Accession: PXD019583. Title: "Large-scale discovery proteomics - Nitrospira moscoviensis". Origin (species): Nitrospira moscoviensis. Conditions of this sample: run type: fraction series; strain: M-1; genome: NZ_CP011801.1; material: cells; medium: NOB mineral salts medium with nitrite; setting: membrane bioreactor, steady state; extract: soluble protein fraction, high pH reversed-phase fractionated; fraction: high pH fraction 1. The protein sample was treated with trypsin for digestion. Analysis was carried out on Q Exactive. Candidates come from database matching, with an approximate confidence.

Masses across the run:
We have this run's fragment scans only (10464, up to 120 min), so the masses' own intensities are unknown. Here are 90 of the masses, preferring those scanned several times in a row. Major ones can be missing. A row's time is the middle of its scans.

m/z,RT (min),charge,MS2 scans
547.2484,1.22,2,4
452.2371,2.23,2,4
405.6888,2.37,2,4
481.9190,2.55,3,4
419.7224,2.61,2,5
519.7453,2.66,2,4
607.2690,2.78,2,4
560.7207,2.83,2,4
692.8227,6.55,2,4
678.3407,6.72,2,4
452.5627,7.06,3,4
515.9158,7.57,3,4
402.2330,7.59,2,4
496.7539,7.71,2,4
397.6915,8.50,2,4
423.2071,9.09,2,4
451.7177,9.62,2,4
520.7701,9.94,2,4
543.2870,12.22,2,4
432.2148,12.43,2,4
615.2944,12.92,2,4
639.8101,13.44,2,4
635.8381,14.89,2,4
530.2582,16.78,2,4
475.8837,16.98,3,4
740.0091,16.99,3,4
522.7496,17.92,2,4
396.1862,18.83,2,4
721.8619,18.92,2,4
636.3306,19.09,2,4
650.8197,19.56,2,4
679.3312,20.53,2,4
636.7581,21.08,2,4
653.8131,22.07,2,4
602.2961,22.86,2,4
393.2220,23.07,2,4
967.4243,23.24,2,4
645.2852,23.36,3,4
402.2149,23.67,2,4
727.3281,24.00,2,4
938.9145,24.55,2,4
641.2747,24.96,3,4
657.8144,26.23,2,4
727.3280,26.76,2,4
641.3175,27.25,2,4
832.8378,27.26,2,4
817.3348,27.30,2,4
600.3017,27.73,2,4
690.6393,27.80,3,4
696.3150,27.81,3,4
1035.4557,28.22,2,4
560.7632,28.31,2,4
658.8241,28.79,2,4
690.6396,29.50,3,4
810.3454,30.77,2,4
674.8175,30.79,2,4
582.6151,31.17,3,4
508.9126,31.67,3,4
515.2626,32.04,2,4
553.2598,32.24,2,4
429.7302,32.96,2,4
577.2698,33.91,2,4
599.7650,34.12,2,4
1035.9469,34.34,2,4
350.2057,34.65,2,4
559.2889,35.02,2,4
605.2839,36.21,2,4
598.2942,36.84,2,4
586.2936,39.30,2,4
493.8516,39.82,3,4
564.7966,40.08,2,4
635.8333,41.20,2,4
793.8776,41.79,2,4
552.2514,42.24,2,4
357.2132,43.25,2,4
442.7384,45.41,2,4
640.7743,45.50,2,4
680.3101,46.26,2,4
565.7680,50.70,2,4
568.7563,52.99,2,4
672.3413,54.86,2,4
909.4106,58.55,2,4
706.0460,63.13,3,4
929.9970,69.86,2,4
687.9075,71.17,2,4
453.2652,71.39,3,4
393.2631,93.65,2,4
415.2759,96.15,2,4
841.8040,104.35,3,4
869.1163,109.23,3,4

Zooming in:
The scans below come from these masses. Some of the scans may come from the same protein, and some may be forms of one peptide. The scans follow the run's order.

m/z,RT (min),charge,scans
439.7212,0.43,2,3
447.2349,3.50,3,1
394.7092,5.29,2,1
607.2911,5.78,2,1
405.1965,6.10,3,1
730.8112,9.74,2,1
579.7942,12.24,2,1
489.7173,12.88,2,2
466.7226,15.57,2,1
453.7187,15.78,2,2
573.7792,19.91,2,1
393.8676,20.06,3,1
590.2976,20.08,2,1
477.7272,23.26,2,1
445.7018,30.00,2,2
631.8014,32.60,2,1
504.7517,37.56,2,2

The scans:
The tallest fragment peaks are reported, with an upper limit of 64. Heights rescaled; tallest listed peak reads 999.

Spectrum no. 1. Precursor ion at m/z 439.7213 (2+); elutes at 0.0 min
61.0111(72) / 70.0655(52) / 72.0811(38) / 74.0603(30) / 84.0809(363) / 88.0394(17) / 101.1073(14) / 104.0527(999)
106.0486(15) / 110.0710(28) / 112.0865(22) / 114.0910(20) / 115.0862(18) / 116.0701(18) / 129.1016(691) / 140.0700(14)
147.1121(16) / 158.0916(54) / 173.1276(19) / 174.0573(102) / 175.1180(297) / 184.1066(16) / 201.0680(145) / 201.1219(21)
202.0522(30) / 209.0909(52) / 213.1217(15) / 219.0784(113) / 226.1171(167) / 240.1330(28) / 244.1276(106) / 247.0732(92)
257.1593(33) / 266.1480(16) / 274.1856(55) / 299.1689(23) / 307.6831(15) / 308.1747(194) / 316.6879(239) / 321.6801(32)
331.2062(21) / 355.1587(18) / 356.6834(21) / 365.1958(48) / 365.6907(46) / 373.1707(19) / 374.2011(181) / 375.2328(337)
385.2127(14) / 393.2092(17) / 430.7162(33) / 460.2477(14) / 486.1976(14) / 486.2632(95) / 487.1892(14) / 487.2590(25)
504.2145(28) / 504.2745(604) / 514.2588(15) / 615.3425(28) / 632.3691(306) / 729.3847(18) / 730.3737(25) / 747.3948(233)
Match: MDKETVR
Reliability: firm
Labelled peaks: 72.0811 [imm. V], 74.0603 [imm. T], 84.0809 [imm. K-NH3], 88.0394 [imm. D], 101.1073 [imm. K], 104.0527 [imm. M], 112.0865 [imm. R-NH3], 158.0916 [y1-NH3], 173.1276 [int. TV-CO], 175.1180 [y1], 201.1219 [int. TV], 219.0784 [a2], 244.1276 [y4-NH3^2], 247.0732 [b2], 257.1593 [y2-NH3], 274.1856 [y2], 307.6831 [y5-H2O^2], 308.1747 [y5-NH3^2], 316.6879 [y5^2], 355.1587 [int. DKE-H2O], 365.1958 [y6-H2O^2], 365.6907 [y6-NH3^2], 373.1707 [int. DKE], 374.2011 [y6^2], 375.2328 [y3], 430.7162 [precursor-H2O^2], 486.1976 [b4-H2O], 486.2632 [y4-H2O], 504.2145 [b4], 504.2745 [y4], 615.3425 [y5-NH3], 632.3691 [y5], 729.3847 [y6-H2O], 730.3737 [y6-NH3], 747.3948 [y6]

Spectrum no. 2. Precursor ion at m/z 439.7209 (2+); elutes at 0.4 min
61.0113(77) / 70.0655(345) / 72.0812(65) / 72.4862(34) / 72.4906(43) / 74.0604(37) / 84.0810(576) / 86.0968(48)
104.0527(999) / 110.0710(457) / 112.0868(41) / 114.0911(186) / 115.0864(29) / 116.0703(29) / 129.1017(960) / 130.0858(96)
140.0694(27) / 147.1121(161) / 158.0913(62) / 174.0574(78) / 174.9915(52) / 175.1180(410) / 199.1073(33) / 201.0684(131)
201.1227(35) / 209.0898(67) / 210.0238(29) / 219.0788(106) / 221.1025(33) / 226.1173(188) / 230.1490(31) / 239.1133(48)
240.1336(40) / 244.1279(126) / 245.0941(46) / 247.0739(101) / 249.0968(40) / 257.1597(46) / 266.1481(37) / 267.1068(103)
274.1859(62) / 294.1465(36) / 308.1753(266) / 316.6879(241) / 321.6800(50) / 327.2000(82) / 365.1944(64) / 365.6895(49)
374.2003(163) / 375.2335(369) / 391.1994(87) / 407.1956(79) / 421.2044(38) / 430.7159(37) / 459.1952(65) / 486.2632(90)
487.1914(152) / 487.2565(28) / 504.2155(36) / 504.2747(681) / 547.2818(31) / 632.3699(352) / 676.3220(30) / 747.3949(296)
Same precursor as scan 1 and at about the same time. Recurring here: that scan's y1, y2, y3, y4, y5, y5^2, y6 and y6^2.
Match: MDKETVR
Reliability: firm
Labelled peaks: 72.0812 [imm. V], 74.0604 [imm. T], 84.0810 [imm. K-NH3], 104.0527 [imm. M], 112.0868 [imm. R-NH3], 158.0913 [y1-NH3], 175.1180 [y1], 201.1227 [int. TV], 219.0788 [a2], 244.1279 [y4-NH3^2], 247.0739 [b2], 257.1597 [y2-NH3], 274.1859 [y2], 308.1753 [y5-NH3^2], 316.6879 [y5^2], 365.1944 [y6-H2O^2], 365.6895 [y6-NH3^2], 374.2003 [y6^2], 375.2335 [y3], 430.7159 [precursor-H2O^2], 486.2632 [y4-H2O], 504.2747 [y4], 632.3699 [y5], 747.3949 [y6]

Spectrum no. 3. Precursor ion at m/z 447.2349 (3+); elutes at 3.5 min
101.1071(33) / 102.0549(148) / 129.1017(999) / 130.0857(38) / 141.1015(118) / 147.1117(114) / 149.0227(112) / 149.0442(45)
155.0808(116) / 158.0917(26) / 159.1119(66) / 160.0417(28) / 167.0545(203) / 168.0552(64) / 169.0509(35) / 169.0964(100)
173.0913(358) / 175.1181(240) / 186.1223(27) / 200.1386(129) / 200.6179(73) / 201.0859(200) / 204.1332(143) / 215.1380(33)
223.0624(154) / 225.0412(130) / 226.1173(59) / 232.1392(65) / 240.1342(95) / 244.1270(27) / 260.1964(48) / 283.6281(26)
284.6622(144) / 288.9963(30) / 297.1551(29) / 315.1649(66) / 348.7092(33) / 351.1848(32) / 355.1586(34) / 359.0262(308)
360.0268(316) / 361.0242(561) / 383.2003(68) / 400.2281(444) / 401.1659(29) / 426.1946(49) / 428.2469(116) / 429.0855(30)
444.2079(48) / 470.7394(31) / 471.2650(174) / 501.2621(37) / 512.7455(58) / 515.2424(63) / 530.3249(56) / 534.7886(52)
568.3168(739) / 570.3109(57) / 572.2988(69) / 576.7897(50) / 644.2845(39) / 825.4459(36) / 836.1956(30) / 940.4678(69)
Match: AEAKDEKPAPQR
Reliability: firm
Labelled peaks: 101.1071 [imm. K], 102.0549 [imm. E], 158.0917 [y1-NH3], 173.0913 [a2], 175.1181 [y1], 200.6179 [y3^2], 201.0859 [b2], 244.1270 [a3], 284.6622 [y5^2], 297.1551 [int. APQ], 315.1649 [int. AKD], 348.7092 [y6^2], 383.2003 [y3-NH3], 400.2281 [y3], 444.2079 [int. EAKD], 470.7394 [b9^2], 471.2650 [y4], 501.2621 [int. KDEK], 515.2424 [b5], 534.7886 [y9^2], 568.3168 [y5], 570.3109 [y10^2], 644.2845 [b6], 825.4459 [y7], 940.4678 [b9]

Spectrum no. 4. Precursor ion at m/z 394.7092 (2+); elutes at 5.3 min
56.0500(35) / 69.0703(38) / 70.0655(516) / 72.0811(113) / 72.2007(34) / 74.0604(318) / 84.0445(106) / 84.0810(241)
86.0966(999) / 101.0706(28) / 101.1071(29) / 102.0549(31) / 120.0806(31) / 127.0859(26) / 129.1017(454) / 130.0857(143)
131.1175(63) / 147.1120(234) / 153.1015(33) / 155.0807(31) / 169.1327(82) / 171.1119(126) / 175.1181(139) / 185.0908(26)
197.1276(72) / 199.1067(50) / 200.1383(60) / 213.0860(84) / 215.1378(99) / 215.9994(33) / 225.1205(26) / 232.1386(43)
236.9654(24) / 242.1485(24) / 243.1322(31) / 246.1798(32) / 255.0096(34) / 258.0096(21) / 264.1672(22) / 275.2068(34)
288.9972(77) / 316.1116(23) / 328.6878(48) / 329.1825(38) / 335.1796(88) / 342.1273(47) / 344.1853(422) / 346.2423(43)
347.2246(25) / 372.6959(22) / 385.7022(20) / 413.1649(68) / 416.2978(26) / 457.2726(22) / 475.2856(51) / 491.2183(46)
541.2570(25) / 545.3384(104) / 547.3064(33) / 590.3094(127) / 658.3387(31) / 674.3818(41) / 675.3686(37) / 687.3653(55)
Match: TPDEAKK
Reliability: firm
Labelled peaks: 70.0655 [imm. P], 74.0604 [a1], 84.0445 [imm. E-H2O], 84.0810 [imm. K-NH3], 101.1071 [imm. K], 102.0549 [imm. E], 129.1017 [y1-H2O], 130.0857 [y1-NH3], 147.1120 [y1], 171.1119 [a2], 199.1067 [b2], 275.2068 [y2], 316.1116 [int. DEA], 329.1825 [int. EAK], 335.1796 [y6-H2O^2], 342.1273 [int. PDE], 344.1853 [y6^2], 346.2423 [y3], 385.7022 [precursor-H2O^2], 413.1649 [int. PDEA], 457.2726 [y4-H2O], 475.2856 [y4], 541.2570 [int. PDEAK], 590.3094 [y5], 687.3653 [y6]

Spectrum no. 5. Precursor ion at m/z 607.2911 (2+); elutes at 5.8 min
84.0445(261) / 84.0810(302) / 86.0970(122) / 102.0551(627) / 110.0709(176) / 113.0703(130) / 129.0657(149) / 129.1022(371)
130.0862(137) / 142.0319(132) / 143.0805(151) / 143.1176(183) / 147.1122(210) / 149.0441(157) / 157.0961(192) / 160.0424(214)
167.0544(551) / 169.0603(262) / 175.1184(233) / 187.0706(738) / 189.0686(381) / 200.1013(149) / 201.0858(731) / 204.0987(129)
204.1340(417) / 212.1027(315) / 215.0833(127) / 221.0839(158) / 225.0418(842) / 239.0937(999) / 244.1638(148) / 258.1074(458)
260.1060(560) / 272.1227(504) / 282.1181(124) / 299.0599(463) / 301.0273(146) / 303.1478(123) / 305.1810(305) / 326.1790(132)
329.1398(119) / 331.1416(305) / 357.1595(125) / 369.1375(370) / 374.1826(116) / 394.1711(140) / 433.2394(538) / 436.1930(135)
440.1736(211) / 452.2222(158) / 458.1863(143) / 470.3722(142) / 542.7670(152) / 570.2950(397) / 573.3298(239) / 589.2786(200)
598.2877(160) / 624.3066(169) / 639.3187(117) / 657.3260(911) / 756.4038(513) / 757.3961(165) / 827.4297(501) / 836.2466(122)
Match: EGAEAVSHGATGK
Reliability: firm
Labelled peaks: 84.0445 [imm. E-H2O], 84.0810 [imm. K-NH3], 102.0551 [a1], 110.0709 [imm. H], 129.1022 [y1-H2O], 130.0862 [y1-NH3], 147.1122 [y1], 169.0603 [b2-H2O], 187.0706 [b2], 204.1340 [y2], 258.1074 [b3], 272.1227 [int. AEA], 282.1181 [int. SHG], 305.1810 [y3], 369.1375 [b4-H2O], 433.2394 [y5], 440.1736 [b5-H2O], 458.1863 [b5], 542.7670 [y12^2], 570.2950 [y6], 598.2877 [precursor-H2O^2], 639.3187 [y7-H2O], 657.3260 [y7], 756.4038 [y8], 827.4297 [y9]

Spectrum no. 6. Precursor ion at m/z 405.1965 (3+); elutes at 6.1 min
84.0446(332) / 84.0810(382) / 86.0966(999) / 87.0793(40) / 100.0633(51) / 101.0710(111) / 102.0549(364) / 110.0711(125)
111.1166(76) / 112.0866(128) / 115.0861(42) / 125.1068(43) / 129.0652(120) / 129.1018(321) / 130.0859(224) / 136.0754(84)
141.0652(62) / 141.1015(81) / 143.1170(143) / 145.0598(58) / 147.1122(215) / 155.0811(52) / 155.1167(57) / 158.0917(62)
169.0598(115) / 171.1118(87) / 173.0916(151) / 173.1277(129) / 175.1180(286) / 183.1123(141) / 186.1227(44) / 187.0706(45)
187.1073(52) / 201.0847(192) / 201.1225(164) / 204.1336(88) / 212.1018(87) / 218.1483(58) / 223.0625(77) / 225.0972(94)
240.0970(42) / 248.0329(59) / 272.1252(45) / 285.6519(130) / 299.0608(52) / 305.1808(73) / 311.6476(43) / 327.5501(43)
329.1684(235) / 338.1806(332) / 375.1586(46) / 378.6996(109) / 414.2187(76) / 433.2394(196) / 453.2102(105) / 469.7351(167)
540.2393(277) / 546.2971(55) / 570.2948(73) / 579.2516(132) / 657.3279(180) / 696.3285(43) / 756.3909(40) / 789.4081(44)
The same neutral mass as scan 5, at another charge and at about the same time. Shared peaks include scan 5's b2, y1, y2, y3, y5, y6, y7 and y8.
Match: EGAEAVSHGATGK
Reliability: firm
Labelled peaks: 84.0446 [imm. E-H2O], 84.0810 [imm. K-NH3], 102.0549 [a1], 110.0711 [imm. H], 129.1018 [y1-H2O], 130.0859 [y1-NH3], 147.1122 [y1], 169.0598 [b2-H2O], 186.1227 [y2-H2O], 187.0706 [b2], 187.1073 [y2-NH3], 204.1336 [y2], 240.0970 [b3-H2O], 272.1252 [int. AEA], 285.6519 [y6^2], 305.1808 [y3], 329.1684 [y7^2], 378.6996 [y8^2], 414.2187 [y9^2], 433.2394 [y5], 469.7351 [y10-H2O^2], 570.2948 [y6], 657.3279 [y7], 756.3909 [y8]

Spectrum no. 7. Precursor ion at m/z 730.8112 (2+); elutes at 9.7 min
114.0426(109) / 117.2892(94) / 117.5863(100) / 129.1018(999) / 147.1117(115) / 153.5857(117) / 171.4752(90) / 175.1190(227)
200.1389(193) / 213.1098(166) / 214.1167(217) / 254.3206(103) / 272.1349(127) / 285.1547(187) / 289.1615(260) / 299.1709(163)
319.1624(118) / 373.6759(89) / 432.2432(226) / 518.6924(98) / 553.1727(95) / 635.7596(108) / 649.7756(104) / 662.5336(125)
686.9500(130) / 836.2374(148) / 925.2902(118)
Match: no confident match

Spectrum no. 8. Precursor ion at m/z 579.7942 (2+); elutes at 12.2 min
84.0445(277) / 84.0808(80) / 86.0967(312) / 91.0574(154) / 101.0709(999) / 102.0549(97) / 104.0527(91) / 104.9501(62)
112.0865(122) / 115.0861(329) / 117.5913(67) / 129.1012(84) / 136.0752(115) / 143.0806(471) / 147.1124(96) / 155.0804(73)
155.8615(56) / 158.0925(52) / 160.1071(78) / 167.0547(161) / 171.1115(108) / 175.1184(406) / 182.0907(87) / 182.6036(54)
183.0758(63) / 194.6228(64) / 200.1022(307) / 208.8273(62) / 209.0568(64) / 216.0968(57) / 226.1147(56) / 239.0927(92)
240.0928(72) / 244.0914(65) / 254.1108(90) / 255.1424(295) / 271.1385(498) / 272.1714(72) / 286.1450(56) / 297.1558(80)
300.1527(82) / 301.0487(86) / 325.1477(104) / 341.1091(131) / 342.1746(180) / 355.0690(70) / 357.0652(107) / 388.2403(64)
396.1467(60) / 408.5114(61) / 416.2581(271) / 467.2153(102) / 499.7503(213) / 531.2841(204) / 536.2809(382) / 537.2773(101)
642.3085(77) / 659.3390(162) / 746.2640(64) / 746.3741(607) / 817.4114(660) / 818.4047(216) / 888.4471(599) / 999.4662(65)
Match: AAQAASQDLQR
Reliability: firm
Labelled peaks: 84.0445 [imm. Q-NH3], 86.0967 [imm. L/I], 101.0709 [imm. Q], 112.0865 [imm. R-NH3], 115.0861 [a2], 143.0806 [b2], 158.0925 [y1-NH3], 175.1184 [y1], 200.1022 [int. AQ], 216.0968 [int. SQ], 244.0914 [int. QD], 254.1108 [b3-NH3], 271.1385 [b3], 325.1477 [b4-NH3], 342.1746 [b4], 416.2581 [y3], 499.7503 [y9-H2O^2], 531.2841 [y4], 659.3390 [y5], 746.3741 [y6], 817.4114 [y7], 888.4471 [y8]

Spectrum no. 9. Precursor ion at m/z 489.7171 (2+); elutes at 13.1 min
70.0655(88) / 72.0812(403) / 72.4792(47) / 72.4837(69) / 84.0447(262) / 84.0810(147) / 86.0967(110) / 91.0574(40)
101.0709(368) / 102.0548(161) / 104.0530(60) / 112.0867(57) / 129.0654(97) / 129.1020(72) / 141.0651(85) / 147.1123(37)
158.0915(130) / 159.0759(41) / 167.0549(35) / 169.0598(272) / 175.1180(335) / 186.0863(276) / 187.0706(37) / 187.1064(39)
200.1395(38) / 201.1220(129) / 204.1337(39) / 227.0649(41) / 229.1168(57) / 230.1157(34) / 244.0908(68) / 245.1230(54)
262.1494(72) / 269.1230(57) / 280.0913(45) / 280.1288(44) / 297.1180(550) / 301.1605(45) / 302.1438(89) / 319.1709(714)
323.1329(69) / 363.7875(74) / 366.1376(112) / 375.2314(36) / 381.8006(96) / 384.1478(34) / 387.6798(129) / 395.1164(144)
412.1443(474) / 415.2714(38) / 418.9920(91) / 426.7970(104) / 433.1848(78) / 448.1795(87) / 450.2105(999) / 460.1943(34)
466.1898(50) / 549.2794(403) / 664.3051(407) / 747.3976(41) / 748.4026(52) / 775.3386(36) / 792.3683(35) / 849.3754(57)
Match: EGQDVMGSR
Reliability: firm
Labelled peaks: 72.0812 [imm. V], 84.0447 [imm. E-H2O], 101.0709 [imm. Q], 102.0548 [a1], 104.0530 [imm. M], 112.0867 [imm. R-NH3], 158.0915 [y1-NH3], 159.0759 [a2], 169.0598 [b2-H2O], 175.1180 [y1], 186.0863 [int. GQ], 187.0706 [b2], 244.0908 [int. QD], 245.1230 [y2-NH3], 262.1494 [y2], 297.1180 [b3-H2O], 301.1605 [y3-H2O], 302.1438 [y3-NH3], 319.1709 [y3], 387.6798 [y7-H2O^2], 412.1443 [b4-H2O], 433.1848 [y4-NH3], 450.2105 [y4], 549.2794 [y5], 664.3051 [y6], 775.3386 [y7-NH3], 792.3683 [y7]

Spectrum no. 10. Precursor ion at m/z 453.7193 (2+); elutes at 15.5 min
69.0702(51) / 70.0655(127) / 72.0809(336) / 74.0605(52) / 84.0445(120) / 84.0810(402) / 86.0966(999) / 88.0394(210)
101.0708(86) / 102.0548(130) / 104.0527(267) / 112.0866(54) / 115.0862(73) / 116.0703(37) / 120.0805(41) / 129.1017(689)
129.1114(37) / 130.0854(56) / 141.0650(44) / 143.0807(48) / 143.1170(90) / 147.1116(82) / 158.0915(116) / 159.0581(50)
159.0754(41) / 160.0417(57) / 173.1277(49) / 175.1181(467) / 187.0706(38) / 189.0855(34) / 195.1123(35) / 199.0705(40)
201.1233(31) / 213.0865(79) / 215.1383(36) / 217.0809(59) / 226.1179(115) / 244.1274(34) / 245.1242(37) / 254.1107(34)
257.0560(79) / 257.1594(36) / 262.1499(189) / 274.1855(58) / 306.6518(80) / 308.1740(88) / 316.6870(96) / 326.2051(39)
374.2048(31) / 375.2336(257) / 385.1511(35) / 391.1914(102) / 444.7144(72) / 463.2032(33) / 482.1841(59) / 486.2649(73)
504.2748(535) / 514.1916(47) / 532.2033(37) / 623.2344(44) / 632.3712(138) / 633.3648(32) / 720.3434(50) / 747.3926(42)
Relative to scan 1, this peptide measures about 28.00 Da heavier. The peaks in common include scan 1's y1, y2, y3, y4, y5, y5^2, y6 and y6^2. Moved by the same mass: scan 1's b4 to 532.2033.
Match: [Formyl]-MDKETVR
Reliability: good
Labelled peaks: 72.0809 [imm. V], 74.0605 [imm. T], 84.0445 [imm. E-H2O], 84.0810 [imm. K-NH3], 88.0394 [imm. D], 102.0548 [imm. E], 104.0527 [imm. M], 112.0866 [imm. R-NH3], 129.1114 [imm. R], 158.0915 [y1-NH3], 160.0417 [b1], 175.1181 [y1], 244.1274 [y4-NH3^2], 257.0560 [b2-H2O], 257.1594 [y2-NH3], 274.1855 [y2], 308.1740 [y5-NH3^2], 316.6870 [y5^2], 374.2048 [y6^2], 375.2336 [y3], 385.1511 [b3-H2O], 444.7144 [precursor-H2O^2], 486.2649 [y4-H2O], 504.2748 [y4], 514.1916 [b4-H2O], 532.2033 [b4], 632.3712 [y5], 747.3926 [y6]

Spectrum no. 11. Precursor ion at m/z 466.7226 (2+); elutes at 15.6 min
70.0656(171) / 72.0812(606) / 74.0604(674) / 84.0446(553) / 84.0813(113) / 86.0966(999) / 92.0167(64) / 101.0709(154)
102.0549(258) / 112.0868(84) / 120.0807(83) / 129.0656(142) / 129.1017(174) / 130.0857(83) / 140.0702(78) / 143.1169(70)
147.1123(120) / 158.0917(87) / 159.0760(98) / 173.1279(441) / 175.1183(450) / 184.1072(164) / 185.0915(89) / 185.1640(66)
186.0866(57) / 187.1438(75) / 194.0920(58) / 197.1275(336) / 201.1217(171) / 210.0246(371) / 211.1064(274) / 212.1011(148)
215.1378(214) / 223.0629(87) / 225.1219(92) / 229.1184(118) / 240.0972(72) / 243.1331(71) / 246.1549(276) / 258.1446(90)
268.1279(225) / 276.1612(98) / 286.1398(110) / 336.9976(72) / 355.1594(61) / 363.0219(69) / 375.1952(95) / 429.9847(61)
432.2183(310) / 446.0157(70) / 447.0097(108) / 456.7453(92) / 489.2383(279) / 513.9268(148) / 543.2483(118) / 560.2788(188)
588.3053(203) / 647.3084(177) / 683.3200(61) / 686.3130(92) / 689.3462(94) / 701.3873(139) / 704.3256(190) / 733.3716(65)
Match: [Formyl]-VTGSQGEAR
Reliability: good
Labelled peaks: 72.0812 [imm. V], 74.0604 [imm. T], 84.0446 [imm. E-H2O], 101.0709 [imm. Q], 102.0549 [imm. E], 112.0868 [imm. R-NH3], 158.0917 [y1-NH3], 175.1183 [y1], 201.1217 [a2], 211.1064 [b2-H2O], 229.1184 [b2], 246.1549 [y2], 258.1446 [a3], 268.1279 [b3-H2O], 286.1398 [b3], 355.1594 [b4-H2O], 375.1952 [y3], 432.2183 [y4], 543.2483 [y5-NH3], 560.2788 [y5], 647.3084 [y6], 686.3130 [y7-H2O], 704.3256 [y7]

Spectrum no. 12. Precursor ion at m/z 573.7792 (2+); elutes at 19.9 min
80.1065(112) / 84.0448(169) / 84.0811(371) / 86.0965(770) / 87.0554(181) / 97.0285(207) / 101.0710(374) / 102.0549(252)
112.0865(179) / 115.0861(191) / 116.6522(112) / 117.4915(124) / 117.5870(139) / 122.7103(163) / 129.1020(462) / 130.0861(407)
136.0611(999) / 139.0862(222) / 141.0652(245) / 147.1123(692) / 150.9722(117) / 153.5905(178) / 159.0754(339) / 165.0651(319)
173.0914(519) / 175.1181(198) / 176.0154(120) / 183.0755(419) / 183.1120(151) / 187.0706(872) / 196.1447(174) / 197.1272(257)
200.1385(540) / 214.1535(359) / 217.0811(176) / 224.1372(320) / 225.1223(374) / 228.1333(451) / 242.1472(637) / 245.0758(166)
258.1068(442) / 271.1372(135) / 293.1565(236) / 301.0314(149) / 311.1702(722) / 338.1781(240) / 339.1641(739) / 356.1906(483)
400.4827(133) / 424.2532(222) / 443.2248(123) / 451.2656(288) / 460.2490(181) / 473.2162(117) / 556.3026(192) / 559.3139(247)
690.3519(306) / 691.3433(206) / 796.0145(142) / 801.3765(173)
Match: GEAAQMVNQAK
Reliability: firm
Labelled peaks: 84.0448 [imm. E-H2O], 84.0811 [imm. K-NH3], 87.0554 [imm. N], 101.0710 [imm. Q], 102.0549 [imm. E], 129.1020 [y1-H2O], 130.0861 [y1-NH3], 147.1123 [y1], 159.0754 [a2], 187.0706 [b2], 200.1385 [y2-H2O], 258.1068 [b3], 271.1372 [int. AAQ], 443.2248 [y4-NH3], 460.2490 [y4], 473.2162 [int. QMVN], 559.3139 [y5], 690.3519 [y6], 801.3765 [y7-NH3]

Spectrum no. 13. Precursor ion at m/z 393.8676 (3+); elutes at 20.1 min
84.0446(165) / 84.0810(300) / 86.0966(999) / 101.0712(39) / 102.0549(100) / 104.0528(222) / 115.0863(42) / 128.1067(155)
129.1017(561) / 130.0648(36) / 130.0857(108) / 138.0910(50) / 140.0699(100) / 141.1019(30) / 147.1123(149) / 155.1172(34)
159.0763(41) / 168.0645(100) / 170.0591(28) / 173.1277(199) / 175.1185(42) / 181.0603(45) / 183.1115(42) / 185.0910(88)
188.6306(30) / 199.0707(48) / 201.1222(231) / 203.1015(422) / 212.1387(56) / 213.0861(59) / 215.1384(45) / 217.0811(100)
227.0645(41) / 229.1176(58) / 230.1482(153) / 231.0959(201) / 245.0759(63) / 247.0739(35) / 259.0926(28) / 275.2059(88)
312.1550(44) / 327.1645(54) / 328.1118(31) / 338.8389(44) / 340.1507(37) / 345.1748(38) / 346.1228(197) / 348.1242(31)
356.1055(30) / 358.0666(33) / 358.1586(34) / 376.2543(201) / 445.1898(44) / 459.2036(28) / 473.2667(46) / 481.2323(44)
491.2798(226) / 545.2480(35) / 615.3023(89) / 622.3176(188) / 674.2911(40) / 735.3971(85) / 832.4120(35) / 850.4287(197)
Match: VTEDLMDTKK
Reliability: firm
Labelled peaks: 84.0446 [imm. E-H2O], 84.0810 [imm. K-NH3], 86.0966 [imm. L/I], 102.0549 [imm. E], 104.0528 [imm. M], 129.1017 [y1-H2O], 130.0857 [y1-NH3], 147.1123 [y1], 173.1277 [a2], 183.1115 [b2-H2O], 188.6306 [y3^2], 199.0707 [int. DT-H2O], 201.1222 [b2], 203.1015 [int. TE-CO], 212.1387 [int. TK-H2O], 213.0861 [int. TE-H2O], 217.0811 [int. DT], 227.0645 [int. ED-H2O], 229.1176 [int. DL], 230.1482 [int. TK], 231.0959 [int. TE], 245.0759 [int. ED], 247.0739 [int. MD], 275.2059 [y2], 312.1550 [b3-H2O], 327.1645 [y8^3], 328.1118 [int. TED-H2O], 340.1507 [int. EDL-H2O], 345.1748 [int. DTK], 346.1228 [int. TED], 358.1586 [int. EDL], 376.2543 [y3], 445.1898 [b4], 459.2036 [int. TEDL], 473.2667 [y4-H2O], 481.2323 [y8-H2O^2], 491.2798 [y4], 622.3176 [y5], 735.3971 [y6], 832.4120 [y7-H2O], 850.4287 [y7]

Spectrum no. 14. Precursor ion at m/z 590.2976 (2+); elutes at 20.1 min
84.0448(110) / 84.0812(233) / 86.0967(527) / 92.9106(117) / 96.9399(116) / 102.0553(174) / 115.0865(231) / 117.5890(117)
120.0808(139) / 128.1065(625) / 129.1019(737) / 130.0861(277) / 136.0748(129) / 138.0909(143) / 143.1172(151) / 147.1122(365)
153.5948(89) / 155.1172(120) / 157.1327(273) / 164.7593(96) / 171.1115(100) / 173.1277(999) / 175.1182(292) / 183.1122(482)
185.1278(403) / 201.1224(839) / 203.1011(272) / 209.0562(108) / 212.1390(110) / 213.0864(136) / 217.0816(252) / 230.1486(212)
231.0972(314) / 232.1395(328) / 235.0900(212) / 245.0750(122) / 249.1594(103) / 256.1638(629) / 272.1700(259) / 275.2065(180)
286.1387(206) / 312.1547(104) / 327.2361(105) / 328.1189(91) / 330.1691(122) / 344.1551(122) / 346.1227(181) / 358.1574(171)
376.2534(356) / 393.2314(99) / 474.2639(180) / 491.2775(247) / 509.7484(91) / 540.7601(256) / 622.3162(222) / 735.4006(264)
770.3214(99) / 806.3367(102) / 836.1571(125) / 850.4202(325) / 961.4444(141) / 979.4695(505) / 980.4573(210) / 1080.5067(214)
Same neutral mass as scan 13, at another charge and at about the same time. The peaks in common include that scan's b2, y1, y2, y3, y4, y5, y6 and y7.
Match: VTEDLMDTKK
Reliability: firm
Labelled peaks: 84.0448 [imm. E-H2O], 84.0812 [imm. K-NH3], 86.0967 [imm. L/I], 102.0553 [imm. E], 129.1019 [y1-H2O], 130.0861 [y1-NH3], 147.1122 [y1], 173.1277 [a2], 183.1122 [b2-H2O], 201.1224 [b2], 203.1011 [int. TE-CO], 212.1390 [int. TK-H2O], 213.0864 [int. TE-H2O], 217.0816 [int. DT], 230.1486 [int. TK], 231.0972 [int. TE], 245.0750 [int. ED], 275.2065 [y2], 312.1547 [b3-H2O], 330.1691 [b3], 346.1227 [int. TED], 358.1574 [int. EDL], 376.2534 [y3], 491.2775 [y4], 540.7601 [y9^2], 622.3162 [y5], 735.4006 [y6], 850.4202 [y7], 961.4444 [y8-H2O], 979.4695 [y8], 1080.5067 [y9]

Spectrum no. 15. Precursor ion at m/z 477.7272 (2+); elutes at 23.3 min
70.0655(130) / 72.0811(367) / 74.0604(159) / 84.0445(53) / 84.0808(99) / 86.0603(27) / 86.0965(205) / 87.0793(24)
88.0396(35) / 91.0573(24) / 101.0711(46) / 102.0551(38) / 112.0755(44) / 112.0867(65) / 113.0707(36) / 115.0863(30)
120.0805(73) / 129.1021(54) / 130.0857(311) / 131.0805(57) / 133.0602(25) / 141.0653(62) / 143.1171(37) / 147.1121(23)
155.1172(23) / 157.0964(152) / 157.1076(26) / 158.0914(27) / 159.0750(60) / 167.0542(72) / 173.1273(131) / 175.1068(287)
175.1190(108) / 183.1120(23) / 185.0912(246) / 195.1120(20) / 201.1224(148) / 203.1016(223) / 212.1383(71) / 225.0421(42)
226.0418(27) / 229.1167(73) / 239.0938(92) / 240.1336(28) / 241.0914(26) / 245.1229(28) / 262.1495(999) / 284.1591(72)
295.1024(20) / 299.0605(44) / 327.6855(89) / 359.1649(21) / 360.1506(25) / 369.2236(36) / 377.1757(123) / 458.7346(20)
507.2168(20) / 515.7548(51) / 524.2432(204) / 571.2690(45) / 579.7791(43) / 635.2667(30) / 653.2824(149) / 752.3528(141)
Match: TTVEFN[Deamidated]SR
Reliability: firm
Labelled peaks: 72.0811 [imm. V], 74.0604 [a1], 84.0445 [imm. E-H2O], 102.0551 [imm. E], 112.0867 [imm. R-NH3], 120.0805 [imm. F], 157.1076 [y1-H2O], 158.0914 [y1-NH3], 173.1273 [int. TV-CO], 175.1068 [a2], 175.1190 [y1], 183.1120 [int. TV-H2O], 185.0912 [b2-H2O], 201.1224 [int. TV], 203.1016 [b2], 229.1167 [int. VE], 245.1229 [y2-NH3], 262.1495 [y2], 284.1591 [b3-H2O], 359.1649 [y3-H2O], 360.1506 [y3-NH3], 377.1757 [y3], 507.2168 [y4-NH3], 524.2432 [y4], 653.2824 [y5], 752.3528 [y6]

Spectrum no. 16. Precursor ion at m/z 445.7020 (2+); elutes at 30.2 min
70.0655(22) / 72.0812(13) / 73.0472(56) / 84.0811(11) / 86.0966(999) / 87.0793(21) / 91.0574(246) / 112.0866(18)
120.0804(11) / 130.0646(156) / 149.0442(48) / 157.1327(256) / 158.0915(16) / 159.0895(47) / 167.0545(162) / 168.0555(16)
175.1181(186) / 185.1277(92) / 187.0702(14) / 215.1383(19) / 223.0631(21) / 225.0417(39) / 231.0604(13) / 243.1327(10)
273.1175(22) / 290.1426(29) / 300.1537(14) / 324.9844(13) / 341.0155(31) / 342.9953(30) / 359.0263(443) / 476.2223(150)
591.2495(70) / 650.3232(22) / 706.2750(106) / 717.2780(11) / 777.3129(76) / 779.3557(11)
Match: LADDWDR
Reliability: firm
Labelled peaks: 86.0966 [imm. L/I], 112.0866 [imm. R-NH3], 157.1327 [a2], 158.0915 [y1-NH3], 159.0895 [imm. W], 175.1181 [y1], 185.1277 [b2], 187.0702 [int. AD], 231.0604 [int. DD], 273.1175 [y2-NH3], 290.1426 [y2], 300.1537 [b3], 476.2223 [y3], 591.2495 [y4], 706.2750 [y5], 777.3129 [y6]

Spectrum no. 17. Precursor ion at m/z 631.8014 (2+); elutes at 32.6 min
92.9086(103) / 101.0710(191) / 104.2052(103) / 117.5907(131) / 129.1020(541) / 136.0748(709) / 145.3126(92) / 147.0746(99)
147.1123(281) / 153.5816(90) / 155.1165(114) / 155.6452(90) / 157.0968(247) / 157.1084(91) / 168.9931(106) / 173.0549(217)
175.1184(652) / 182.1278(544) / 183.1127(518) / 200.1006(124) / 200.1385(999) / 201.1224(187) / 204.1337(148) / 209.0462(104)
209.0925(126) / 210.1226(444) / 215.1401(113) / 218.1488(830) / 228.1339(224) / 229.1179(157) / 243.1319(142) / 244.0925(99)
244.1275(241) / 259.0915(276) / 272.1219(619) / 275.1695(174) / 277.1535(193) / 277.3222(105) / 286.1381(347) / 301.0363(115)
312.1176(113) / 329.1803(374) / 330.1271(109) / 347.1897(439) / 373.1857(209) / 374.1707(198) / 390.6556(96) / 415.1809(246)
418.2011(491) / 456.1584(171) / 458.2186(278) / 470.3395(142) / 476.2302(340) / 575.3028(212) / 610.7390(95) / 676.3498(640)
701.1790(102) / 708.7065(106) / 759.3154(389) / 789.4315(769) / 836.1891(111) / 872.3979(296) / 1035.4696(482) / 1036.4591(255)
Match: QVYLEPDQDR
Reliability: good
Labelled peaks: 101.0710 [a1], 136.0748 [imm. Y], 157.1084 [y1-H2O], 175.1184 [y1], 200.1385 [a2], 210.1226 [b2-H2O], 228.1339 [b2], 373.1857 [b3-H2O], 374.1707 [b3-NH3], 418.2011 [y3], 759.3154 [y6], 872.3979 [y7], 1035.4696 [y8]

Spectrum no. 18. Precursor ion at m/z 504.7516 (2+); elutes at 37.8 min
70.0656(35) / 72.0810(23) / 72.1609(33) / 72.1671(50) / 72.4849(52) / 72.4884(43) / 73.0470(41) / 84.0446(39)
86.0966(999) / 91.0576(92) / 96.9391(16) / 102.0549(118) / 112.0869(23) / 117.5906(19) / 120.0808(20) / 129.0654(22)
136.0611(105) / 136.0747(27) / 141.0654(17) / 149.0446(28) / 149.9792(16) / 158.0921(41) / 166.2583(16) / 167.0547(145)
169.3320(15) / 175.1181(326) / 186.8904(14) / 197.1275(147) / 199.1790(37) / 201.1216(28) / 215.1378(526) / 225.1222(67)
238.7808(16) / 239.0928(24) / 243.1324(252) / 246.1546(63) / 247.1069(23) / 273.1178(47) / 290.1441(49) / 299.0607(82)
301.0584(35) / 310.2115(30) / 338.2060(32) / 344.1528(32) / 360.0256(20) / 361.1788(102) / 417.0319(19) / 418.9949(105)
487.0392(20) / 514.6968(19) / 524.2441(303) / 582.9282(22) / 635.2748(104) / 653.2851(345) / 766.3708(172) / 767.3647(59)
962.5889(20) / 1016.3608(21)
Match: ELIEYADR
Reliability: firm
Labelled peaks: 84.0446 [imm. E-H2O], 86.0966 [imm. L/I], 102.0549 [a1], 112.0869 [imm. R-NH3], 136.0747 [imm. Y], 158.0921 [y1-NH3], 175.1181 [y1], 215.1378 [a2], 225.1222 [b2-H2O], 243.1324 [b2], 273.1178 [y2-NH3], 290.1441 [y2], 338.2060 [b3-H2O], 344.1528 [y3-NH3], 361.1788 [y3], 524.2441 [y4], 635.2748 [y5-H2O], 653.2851 [y5], 766.3708 [y6]

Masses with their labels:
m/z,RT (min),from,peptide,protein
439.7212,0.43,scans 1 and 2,MDKETVR,cynS
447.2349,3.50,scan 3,AEAKDEKPAPQR,recA
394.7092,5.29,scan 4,TPDEAKK,cynS
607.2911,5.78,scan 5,EGAEAVSHGATGK,argG
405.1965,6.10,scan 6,EGAEAVSHGATGK,argG
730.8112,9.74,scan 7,no label,-
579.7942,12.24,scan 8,AAQAASQDLQR,SWIM-type domain-containing protein (A0A0K2G7W1)
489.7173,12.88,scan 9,EGQDVMGSR,recA
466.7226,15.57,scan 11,[Formyl]-VTGSQGEAR,cynS
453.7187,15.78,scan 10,[Formyl]-MDKETVR,cynS
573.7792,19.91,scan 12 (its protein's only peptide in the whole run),GEAAQMVNQAK,hflK (rests on one peptide)
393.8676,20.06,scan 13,VTEDLMDTKK,Uncharacterized protein (A0A0K2G9Z6)
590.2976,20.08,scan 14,VTEDLMDTKK,Uncharacterized protein (A0A0K2G9Z6)
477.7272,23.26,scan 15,TTVEFN[Deamidated]SR,tyrS
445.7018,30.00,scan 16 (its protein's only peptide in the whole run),LADDWDR,Response regulatory domain-containing protein (A0A0K2GHK2) (rests on one peptide)
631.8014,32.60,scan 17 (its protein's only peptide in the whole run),QVYLEPDQDR,Predicted DNA-binding protein ribbon-helix-helix domain-containing protein (A0A0K2GES8) (rests on one peptide)
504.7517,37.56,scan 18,ELIEYADR,argG

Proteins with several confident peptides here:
- Scans 1, 2, 4, 10 and 11: 3 peptides of Cyanate hydratase (cynS, A0A0K2GAS4). These scans cover residues 1-7, 46-52 and 123-131 of its 146 residues.
- Scans 3 and 9: 2 peptides of Protein RecA (recA, A0A0K2GE94). These scans cover residues 235-243 and 339-350 of its 357 residues.
- Scans 5, 6 and 18: 2 peptides of Argininosuccinate synthase (argG, A0A0K2G8A9). These scans cover residues 112-124 and 158-165 of its 404 residues.